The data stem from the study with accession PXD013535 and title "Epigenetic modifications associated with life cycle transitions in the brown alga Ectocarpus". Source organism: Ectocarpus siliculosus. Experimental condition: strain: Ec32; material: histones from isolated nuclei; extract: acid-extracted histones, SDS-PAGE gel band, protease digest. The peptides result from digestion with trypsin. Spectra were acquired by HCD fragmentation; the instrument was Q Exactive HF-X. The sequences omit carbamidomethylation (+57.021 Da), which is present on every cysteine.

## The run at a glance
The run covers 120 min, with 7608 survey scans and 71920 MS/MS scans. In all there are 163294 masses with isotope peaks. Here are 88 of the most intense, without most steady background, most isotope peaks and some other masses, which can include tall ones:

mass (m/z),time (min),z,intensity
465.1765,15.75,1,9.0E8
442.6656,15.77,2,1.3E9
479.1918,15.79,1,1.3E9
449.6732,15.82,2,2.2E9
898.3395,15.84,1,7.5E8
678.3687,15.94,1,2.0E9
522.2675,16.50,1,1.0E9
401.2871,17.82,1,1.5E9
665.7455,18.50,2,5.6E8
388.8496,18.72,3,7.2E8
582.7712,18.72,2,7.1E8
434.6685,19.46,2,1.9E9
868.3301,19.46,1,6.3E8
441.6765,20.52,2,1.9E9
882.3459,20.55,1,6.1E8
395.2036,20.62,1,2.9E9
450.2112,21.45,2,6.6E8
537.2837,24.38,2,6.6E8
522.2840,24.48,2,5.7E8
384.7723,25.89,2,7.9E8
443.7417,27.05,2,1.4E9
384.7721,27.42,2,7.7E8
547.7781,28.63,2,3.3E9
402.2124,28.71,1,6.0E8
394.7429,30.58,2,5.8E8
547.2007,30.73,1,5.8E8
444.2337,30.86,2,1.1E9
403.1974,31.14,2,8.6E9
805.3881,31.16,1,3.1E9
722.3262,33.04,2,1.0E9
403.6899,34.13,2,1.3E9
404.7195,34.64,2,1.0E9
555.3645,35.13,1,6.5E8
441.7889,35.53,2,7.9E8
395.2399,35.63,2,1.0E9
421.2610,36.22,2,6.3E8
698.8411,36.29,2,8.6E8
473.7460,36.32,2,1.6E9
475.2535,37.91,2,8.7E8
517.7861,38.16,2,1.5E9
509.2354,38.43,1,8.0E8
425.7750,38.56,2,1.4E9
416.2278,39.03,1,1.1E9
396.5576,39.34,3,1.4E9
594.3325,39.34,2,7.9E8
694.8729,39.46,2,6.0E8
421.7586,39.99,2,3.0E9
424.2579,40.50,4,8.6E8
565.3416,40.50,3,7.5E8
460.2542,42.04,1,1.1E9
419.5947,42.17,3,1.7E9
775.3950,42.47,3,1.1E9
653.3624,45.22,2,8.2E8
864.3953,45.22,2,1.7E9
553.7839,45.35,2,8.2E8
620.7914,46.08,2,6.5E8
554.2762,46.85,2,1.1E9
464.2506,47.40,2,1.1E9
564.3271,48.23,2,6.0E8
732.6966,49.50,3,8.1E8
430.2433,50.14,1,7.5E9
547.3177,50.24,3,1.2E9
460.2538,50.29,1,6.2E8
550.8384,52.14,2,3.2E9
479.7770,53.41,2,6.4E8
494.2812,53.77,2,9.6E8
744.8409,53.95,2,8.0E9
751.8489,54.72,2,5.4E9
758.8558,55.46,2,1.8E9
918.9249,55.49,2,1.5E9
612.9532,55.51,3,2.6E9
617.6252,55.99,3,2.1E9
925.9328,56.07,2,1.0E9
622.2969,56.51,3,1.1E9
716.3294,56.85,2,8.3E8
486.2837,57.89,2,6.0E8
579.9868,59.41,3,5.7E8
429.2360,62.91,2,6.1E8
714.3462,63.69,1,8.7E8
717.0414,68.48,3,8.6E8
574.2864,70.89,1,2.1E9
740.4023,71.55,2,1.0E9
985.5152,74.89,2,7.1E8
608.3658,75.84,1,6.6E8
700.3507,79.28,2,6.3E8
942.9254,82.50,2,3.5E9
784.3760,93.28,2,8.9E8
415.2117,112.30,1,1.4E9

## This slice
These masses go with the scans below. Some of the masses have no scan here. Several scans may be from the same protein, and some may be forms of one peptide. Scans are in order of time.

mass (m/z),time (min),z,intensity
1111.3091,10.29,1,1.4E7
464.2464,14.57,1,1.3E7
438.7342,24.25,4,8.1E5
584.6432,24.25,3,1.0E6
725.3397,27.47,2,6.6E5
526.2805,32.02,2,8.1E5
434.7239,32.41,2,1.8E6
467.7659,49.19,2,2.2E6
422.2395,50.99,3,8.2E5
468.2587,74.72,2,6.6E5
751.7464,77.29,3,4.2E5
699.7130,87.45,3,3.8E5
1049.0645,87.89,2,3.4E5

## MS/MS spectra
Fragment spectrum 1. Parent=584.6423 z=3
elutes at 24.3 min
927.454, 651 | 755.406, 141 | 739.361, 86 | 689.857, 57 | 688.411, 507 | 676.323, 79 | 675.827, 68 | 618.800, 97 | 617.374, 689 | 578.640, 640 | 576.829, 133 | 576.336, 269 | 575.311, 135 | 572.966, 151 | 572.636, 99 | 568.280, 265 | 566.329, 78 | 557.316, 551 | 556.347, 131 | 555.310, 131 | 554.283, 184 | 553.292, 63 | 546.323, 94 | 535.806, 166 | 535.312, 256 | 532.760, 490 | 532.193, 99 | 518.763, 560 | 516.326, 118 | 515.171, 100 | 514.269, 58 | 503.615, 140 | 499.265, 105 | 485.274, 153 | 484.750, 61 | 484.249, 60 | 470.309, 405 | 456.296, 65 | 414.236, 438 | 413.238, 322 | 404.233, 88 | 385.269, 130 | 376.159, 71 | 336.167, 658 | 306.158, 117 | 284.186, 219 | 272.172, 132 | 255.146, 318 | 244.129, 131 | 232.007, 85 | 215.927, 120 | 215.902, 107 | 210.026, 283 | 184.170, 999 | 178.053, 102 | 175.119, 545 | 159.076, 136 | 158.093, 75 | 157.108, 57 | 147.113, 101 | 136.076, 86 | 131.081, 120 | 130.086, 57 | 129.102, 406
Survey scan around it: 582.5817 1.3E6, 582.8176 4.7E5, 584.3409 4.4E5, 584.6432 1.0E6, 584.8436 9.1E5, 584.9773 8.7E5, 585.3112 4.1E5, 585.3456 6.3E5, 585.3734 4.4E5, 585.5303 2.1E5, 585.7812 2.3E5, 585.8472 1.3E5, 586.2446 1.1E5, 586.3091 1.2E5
Best candidate: GGELRIEGDHATNVKR
Match confidence: 90%
Protein: Large ribosomal subunit protein mL49 (Esi_0000_0053, D8LAV8)
Ions assigned: 157.108 y1-H2O, 158.093 y1-NH3, 175.119 y1, 404.233 y7-H2O++, 413.238 y7++, 499.265 y9++, 503.615 y13+++, 516.326 y4, 532.760 b10++, 568.280 b11++, 578.640 parent-H2O+++, 617.374 y5, 618.800 b12++, 675.827 b13++, 676.323 b13++ isotope, 688.411 y6, 755.406 b7, 927.454 b9

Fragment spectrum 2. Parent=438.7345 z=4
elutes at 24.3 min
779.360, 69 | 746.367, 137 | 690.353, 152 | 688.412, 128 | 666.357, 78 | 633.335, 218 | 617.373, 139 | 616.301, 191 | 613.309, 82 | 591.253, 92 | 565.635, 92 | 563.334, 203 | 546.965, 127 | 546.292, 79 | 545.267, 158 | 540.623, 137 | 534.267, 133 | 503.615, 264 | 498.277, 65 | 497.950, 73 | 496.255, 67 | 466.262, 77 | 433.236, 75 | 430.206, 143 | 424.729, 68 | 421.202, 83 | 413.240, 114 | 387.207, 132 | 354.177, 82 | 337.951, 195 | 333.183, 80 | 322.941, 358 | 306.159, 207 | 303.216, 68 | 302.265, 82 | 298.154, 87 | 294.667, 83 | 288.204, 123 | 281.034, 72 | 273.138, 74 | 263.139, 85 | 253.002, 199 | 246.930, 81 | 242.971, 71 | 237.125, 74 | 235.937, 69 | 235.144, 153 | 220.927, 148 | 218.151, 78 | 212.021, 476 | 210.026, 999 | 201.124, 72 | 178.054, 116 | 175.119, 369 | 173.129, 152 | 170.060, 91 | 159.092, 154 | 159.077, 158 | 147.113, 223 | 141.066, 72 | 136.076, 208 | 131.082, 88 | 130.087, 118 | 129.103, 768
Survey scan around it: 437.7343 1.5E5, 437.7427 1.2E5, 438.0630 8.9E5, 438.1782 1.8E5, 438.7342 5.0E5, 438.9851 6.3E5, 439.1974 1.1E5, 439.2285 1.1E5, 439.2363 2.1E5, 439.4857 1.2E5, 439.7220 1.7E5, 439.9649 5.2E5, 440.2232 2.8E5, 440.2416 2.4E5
The same neutral mass as scan 1, in a different charge state and at about the same time. Recurring here: scan 1's y1, y5, y6, y7++ and y13+++.
Best candidate: GGELRIEGDHATNVKR
Match confidence: 90%
Protein: Large ribosomal subunit protein mL49 (Esi_0000_0053, D8LAV8)
Ions assigned: 175.119 y1, 303.216 y2, 333.183 y9+++, 413.240 y7++, 496.255 b5-NH3, 503.615 y13+++, 565.635 y15+++, 617.373 y5, 688.412 y6

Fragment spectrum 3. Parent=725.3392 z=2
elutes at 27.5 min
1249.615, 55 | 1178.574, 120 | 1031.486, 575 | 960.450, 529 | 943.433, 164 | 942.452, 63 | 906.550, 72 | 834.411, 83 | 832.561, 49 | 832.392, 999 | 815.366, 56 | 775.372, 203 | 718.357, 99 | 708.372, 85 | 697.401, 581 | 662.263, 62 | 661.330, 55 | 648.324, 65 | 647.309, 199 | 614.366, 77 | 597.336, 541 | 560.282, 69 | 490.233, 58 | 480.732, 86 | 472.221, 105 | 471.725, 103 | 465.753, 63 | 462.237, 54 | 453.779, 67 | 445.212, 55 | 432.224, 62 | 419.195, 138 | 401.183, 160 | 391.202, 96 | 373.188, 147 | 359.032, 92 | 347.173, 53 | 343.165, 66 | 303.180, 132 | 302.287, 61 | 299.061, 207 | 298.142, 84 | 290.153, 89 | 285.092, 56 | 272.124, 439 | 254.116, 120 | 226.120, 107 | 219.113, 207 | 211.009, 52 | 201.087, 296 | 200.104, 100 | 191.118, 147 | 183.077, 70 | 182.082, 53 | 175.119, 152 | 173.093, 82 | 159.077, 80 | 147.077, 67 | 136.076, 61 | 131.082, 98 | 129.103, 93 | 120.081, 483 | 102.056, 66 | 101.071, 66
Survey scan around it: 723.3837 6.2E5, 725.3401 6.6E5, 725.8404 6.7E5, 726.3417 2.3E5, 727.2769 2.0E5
Best candidate: EAAFAQGGASQEQR
Match confidence: 99%
Protein: Soluble NSF Attachment Protein (SNAP) Receptor (SNARE) (SNR13, D7FI03)
Ions assigned: 101.071 imm(Q), 102.056 a1, 120.081 imm(F), 131.082 int(AS-CO), 159.077 int(AS), 173.093 a2, 175.119 y1, 183.077 b2-H2O, 191.118 int(AF-CO), 200.104 int(AQ), 201.087 b2, 219.113 int(AF), 254.116 b3-H2O, 272.124 b3, 290.153 int(AAF), 303.180 y2, 347.173 int(FAQ), 391.202 a4, 401.183 b4-H2O, 419.195 b4, 432.224 y3, 462.237 a5, 471.725 y9-H2O++, 472.221 b5-H2O, 480.732 y9++, 490.233 b5, 560.282 y4, 647.309 y5, 718.357 y6, 775.372 y7, 815.366 y8-NH3, 832.392 y8, 942.452 y9-H2O, 943.433 y9-NH3, 960.450 y9, 1031.486 y10, 1178.574 y11, 1249.615 y12

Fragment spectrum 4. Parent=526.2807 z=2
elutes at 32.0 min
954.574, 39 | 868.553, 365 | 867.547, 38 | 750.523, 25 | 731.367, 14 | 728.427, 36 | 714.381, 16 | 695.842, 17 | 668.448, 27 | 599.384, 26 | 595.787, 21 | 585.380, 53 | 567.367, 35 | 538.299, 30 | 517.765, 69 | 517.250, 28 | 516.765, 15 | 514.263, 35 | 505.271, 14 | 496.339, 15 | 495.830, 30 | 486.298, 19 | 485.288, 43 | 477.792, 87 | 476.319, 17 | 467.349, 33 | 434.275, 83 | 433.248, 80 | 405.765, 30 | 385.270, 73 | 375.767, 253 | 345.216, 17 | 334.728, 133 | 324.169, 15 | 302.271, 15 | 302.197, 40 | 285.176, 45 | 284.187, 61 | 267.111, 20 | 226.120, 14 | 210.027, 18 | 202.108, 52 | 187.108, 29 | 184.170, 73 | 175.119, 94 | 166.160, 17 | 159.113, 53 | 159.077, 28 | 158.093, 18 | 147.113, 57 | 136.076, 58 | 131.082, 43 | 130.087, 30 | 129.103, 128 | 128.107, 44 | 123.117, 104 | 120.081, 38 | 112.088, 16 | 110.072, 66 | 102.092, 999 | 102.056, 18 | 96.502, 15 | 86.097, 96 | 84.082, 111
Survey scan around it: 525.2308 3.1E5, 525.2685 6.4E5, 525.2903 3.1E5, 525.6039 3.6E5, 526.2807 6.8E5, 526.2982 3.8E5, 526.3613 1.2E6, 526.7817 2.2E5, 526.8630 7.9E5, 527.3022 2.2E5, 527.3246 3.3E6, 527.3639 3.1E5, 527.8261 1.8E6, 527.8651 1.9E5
Best candidate: RLEDSLYR
Match confidence: 90%
Protein: Mediator complex subunit 15 KIX domain-containing protein (Esi_0053_0099, D8LPT8)
Ions assigned: 86.097 imm(L/I), 102.056 imm(E), 112.088 imm(R-NH3), 136.076 imm(Y), 158.093 y1-NH3, 175.119 y1, 514.263 b4, 517.765 parent-NH3++, 538.299 y4, 714.381 b6

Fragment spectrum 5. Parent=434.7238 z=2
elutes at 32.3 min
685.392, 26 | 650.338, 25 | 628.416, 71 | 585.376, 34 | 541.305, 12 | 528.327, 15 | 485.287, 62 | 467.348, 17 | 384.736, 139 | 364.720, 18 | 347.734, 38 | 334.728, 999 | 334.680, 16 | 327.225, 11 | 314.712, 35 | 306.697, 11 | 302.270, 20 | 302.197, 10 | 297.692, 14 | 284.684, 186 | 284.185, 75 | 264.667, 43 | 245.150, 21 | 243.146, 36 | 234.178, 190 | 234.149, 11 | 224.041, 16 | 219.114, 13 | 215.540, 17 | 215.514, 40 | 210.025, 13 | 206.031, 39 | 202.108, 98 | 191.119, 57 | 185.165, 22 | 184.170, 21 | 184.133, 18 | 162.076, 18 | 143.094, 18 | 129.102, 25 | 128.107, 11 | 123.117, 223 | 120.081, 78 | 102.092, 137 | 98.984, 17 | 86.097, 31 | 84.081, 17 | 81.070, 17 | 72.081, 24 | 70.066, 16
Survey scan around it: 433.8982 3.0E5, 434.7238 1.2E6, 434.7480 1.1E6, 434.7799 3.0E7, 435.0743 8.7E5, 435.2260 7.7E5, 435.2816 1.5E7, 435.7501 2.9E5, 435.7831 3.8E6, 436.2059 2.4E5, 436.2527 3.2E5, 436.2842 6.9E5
Best candidate: no confident match

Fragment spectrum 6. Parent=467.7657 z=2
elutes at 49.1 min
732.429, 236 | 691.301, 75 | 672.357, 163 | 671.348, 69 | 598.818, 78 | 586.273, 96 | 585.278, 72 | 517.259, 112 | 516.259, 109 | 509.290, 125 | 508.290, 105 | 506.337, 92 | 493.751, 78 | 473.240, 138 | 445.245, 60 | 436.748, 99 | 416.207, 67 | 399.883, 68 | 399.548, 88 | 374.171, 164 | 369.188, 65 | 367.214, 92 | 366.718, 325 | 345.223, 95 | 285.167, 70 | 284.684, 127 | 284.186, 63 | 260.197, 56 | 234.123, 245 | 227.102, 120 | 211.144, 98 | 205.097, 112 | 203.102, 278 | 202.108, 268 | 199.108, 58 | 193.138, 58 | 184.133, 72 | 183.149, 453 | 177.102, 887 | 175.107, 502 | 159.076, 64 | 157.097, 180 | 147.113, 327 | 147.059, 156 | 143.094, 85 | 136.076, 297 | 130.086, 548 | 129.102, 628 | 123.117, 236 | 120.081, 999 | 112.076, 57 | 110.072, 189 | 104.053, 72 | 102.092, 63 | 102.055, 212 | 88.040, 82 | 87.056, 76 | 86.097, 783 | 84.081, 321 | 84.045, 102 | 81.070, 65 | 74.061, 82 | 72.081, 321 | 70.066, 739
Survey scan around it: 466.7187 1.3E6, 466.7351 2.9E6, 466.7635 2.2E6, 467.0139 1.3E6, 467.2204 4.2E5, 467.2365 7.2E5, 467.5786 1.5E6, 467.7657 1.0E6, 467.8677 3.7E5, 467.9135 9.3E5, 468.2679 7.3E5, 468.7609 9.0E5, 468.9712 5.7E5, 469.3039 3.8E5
Best candidate: TTPEFVLK
Match confidence: 98%
Protein: Large ribosomal subunit protein mL49 (Esi_0000_0053, D8LAV8)
Ions assigned: 70.066 imm(P), 72.081 imm(V), 74.061 a1, 84.045 imm(E-H2O), 84.081 imm(K-NH3), 86.097 imm(L/I), 102.055 imm(E), 120.081 imm(F), 129.102 y1-H2O, 130.086 y1-NH3, 147.113 y1, 175.107 a2, 199.108 int(TP), 203.102 b2, 227.102 int(PE), 260.197 y2, 366.718 y6++, 374.171 int(PEF), 473.240 int(PEFV), 506.337 y4, 732.429 y6

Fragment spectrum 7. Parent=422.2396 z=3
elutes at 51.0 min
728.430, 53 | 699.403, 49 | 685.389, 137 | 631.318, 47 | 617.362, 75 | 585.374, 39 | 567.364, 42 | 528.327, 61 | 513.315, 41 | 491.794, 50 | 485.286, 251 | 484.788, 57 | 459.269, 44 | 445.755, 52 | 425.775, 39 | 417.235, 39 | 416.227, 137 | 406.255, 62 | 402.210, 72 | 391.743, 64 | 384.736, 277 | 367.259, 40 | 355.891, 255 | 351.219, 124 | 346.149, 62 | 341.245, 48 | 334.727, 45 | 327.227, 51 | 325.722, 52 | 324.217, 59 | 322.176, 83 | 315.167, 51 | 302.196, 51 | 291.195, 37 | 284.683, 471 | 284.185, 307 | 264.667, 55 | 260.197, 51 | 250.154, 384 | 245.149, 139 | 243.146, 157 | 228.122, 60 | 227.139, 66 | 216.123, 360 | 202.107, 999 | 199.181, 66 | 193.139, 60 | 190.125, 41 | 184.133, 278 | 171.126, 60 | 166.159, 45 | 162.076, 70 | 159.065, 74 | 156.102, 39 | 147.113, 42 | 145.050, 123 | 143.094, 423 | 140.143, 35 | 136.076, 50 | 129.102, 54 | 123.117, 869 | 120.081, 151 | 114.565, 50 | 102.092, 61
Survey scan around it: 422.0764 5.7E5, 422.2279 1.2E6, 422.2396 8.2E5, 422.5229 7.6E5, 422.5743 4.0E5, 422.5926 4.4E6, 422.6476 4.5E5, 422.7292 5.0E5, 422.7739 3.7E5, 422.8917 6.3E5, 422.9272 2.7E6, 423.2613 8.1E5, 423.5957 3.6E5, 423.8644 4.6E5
Best candidate: GGFIPVYRDIK
Match confidence: 90%
Protein: Large ribosomal subunit protein mL49 (Esi_0000_0053, D8LAV8)
Ions assigned: 120.081 imm(F), 129.102 y1-H2O, 136.076 imm(Y), 147.113 y1, 260.197 y2, 445.755 b8++, 513.315 y4-H2O

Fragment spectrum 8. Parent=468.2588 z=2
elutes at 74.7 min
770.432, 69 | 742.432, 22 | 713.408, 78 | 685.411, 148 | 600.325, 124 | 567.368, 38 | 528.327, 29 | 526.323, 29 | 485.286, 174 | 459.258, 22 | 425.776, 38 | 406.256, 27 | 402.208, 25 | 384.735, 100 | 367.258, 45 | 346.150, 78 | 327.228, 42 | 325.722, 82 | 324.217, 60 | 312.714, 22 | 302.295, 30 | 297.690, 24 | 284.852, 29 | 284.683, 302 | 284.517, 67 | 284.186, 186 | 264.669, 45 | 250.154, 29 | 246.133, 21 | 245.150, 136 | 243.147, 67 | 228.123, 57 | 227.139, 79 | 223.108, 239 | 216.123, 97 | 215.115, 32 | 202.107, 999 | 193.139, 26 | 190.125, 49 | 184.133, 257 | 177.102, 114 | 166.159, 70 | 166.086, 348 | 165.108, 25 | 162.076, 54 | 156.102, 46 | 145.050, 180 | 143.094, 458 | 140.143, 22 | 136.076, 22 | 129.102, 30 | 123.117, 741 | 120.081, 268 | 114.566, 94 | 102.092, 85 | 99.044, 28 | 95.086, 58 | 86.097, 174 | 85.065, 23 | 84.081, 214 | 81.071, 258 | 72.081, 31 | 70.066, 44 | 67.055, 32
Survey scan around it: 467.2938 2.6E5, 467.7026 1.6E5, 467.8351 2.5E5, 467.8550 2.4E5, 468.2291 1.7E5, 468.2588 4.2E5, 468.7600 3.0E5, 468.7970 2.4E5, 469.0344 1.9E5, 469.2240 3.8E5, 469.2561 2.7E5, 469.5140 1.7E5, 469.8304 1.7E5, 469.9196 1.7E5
Best candidate: RWLSGLGF
Match confidence: 90%
Protein: Large ribosomal subunit protein mL49 (Esi_0000_0053, D8LAV8)
Ions assigned: 86.097 imm(L/I), 120.081 imm(F), 166.086 y1, 223.108 y2, 459.258 parent-H2O++, 600.325 b5, 685.411 a6, 713.408 b6, 742.432 a7, 770.432 b7

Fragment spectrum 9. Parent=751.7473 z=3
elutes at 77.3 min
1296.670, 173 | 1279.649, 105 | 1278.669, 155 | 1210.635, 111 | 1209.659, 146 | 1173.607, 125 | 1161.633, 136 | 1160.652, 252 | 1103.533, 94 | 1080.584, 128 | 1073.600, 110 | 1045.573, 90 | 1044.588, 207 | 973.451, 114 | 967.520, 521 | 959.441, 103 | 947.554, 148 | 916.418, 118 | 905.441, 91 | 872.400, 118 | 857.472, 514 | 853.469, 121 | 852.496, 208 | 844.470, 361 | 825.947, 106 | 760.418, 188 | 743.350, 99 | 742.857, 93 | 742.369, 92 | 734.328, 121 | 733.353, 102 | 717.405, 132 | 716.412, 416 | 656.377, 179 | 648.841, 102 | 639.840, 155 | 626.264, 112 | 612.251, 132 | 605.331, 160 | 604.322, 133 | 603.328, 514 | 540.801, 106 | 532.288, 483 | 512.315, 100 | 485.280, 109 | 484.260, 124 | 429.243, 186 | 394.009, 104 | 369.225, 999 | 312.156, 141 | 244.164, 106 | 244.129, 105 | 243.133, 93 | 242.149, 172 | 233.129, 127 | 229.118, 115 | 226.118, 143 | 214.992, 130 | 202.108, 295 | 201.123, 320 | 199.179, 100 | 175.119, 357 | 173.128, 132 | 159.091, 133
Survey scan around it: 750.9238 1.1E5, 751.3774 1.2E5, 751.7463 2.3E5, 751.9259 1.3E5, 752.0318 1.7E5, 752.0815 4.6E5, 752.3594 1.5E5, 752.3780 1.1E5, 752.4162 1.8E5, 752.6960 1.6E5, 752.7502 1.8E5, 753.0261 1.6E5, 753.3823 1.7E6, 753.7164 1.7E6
Best candidate: RILESGPVDLESLQLAYPPR
Match confidence: 99%
Protein: Large ribosomal subunit protein mL49 (Esi_0000_0053, D8LAV8)
Ions assigned: 173.128 int(SL-CO), 175.119 y1, 201.123 int(SL), 229.118 int(DL), 242.149 int(LQ), 243.133 int(LE), 312.156 int(PVD), 369.225 y3, 484.260 b9++, 512.315 b4, 532.288 y4, 540.801 b10++, 603.328 y5, 605.331 b11++, 639.840 b12-H2O++, 648.841 b12++, 656.377 b6, 716.412 y6, 760.418 b14-H2O++, 825.947 b15++, 844.470 y7, 852.496 b8, 967.520 b9, 1044.588 y9, 1080.584 b10, 1173.607 y10, 1209.659 b11, 1278.669 b12-H2O, 1279.649 b12-NH3, 1296.670 b12

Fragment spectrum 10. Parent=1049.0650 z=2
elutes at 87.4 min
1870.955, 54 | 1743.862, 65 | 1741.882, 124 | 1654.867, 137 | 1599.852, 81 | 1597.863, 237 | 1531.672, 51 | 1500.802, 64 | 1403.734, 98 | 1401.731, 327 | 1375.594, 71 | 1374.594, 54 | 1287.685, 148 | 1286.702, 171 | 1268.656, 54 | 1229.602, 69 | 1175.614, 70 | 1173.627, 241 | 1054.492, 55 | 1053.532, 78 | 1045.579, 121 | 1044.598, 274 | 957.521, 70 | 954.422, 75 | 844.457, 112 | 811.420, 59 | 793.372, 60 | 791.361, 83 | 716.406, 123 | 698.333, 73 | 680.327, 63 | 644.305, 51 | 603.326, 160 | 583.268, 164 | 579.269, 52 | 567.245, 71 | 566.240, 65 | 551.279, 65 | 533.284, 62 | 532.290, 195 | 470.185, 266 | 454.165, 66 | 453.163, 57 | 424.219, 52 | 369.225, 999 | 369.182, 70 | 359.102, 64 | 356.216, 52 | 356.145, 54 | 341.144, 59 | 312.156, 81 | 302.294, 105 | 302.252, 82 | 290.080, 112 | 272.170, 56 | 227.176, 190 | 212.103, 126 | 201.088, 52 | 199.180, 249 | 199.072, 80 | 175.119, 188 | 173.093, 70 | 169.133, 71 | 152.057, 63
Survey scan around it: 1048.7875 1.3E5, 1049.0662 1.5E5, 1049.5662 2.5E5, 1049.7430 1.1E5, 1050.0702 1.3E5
Compared with scan 9, this peptide measures about 156.10 Da lighter. The peaks in common include that scan's y1, y3, y4, y5, y6, y7, y9 and y10. Shifted by that mass: that scan's b4 to 356.216 (b3 here), b9 to 811.420 (b8 here), b11 to 1053.532 (b10 here).
Best candidate: ILESGPVDLESLQLAYPPR
Match confidence: 99%
Protein: Large ribosomal subunit protein mL49 (Esi_0000_0053, D8LAV8)
Ions assigned: 175.119 y1, 199.180 a2, 227.176 b2, 272.170 y2, 312.156 int(PVD), 356.216 b3, 369.225 y3, 532.290 y4, 603.326 y5, 716.406 y6, 811.420 b8, 844.457 y7, 1044.598 y9, 1053.532 b10, 1173.627 y10, 1286.702 y11, 1401.731 y12, 1500.802 y13, 1597.863 y14, 1654.867 y15, 1741.882 y16, 1870.955 y17

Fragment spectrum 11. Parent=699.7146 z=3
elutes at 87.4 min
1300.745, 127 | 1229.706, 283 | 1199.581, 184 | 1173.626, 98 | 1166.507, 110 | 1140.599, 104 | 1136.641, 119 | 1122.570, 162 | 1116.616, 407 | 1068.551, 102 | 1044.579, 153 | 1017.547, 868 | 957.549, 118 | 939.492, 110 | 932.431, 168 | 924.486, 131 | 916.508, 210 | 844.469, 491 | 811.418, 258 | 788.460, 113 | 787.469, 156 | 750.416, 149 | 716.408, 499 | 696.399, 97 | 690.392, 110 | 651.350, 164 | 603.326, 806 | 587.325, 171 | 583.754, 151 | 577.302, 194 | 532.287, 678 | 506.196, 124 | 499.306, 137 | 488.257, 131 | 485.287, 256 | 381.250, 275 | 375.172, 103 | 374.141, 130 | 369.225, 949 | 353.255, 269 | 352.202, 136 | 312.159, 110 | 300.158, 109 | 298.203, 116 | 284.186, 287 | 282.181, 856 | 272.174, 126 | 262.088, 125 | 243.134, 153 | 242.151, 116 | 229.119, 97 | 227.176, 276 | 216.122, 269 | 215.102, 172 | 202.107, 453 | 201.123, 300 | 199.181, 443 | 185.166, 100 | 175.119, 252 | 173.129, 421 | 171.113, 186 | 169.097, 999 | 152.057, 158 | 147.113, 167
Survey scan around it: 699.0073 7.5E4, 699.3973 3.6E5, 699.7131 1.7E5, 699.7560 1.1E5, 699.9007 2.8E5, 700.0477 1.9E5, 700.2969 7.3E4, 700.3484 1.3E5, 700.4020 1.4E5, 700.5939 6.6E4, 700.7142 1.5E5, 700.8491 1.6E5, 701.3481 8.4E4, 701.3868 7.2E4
Same neutral mass as scan 10, at another charge and at about the same time. The peaks in common include scan 10's y2, y3, y4, y5, y6, y7, y9 and y10.
Best candidate: ILESGPVDLESLQLAYPPR
Match confidence: 99%
Protein: Large ribosomal subunit protein mL49 (Esi_0000_0053, D8LAV8)
Ions assigned: 175.119 y1, 199.181 a2, 227.176 b2, 272.174 y2, 352.202 y3-NH3, 369.225 y3, 532.287 y4, 587.325 y10++, 603.326 y5, 696.399 b7, 716.408 y6, 811.418 b8, 844.469 y7, 924.486 b9, 957.549 y8, 1044.579 y9, 1122.570 b11-H2O, 1140.599 b11, 1173.626 y10

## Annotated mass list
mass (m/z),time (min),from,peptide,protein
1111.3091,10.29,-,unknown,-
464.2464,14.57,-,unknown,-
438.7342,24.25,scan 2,GGELRIEGDHATNVKR,Large ribosomal subunit protein mL49 (D8LAV8)
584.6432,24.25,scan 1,GGELRIEGDHATNVKR,Large ribosomal subunit protein mL49 (D8LAV8)
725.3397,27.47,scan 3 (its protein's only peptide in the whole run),EAAFAQGGASQEQR,SNR13 (rests on one peptide)
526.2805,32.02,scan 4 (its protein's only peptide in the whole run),RLEDSLYR,Mediator complex subunit 15 KIX domain-containing protein (D8LPT8) (rests on one peptide)
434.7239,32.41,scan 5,unknown,-
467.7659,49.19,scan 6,TTPEFVLK,Large ribosomal subunit protein mL49 (D8LAV8)
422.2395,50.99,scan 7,GGFIPVYRDIK,Large ribosomal subunit protein mL49 (D8LAV8)
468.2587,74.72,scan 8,RWLSGLGF,Large ribosomal subunit protein mL49 (D8LAV8)
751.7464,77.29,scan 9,RILESGPVDLESLQLAYPPR,Large ribosomal subunit protein mL49 (D8LAV8)
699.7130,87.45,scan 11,ILESGPVDLESLQLAYPPR,Large ribosomal subunit protein mL49 (D8LAV8)
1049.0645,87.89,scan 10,ILESGPVDLESLQLAYPPR,Large ribosomal subunit protein mL49 (D8LAV8)

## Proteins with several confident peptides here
- Scans 1, 2, 6, 7, 8, 9, 10 and 11: 6 peptides of Large ribosomal subunit protein mL49 (Esi_0000_0053, D8LAV8). These scans cover residues 29-56, 79-89 and 126-148 of its 148 residues.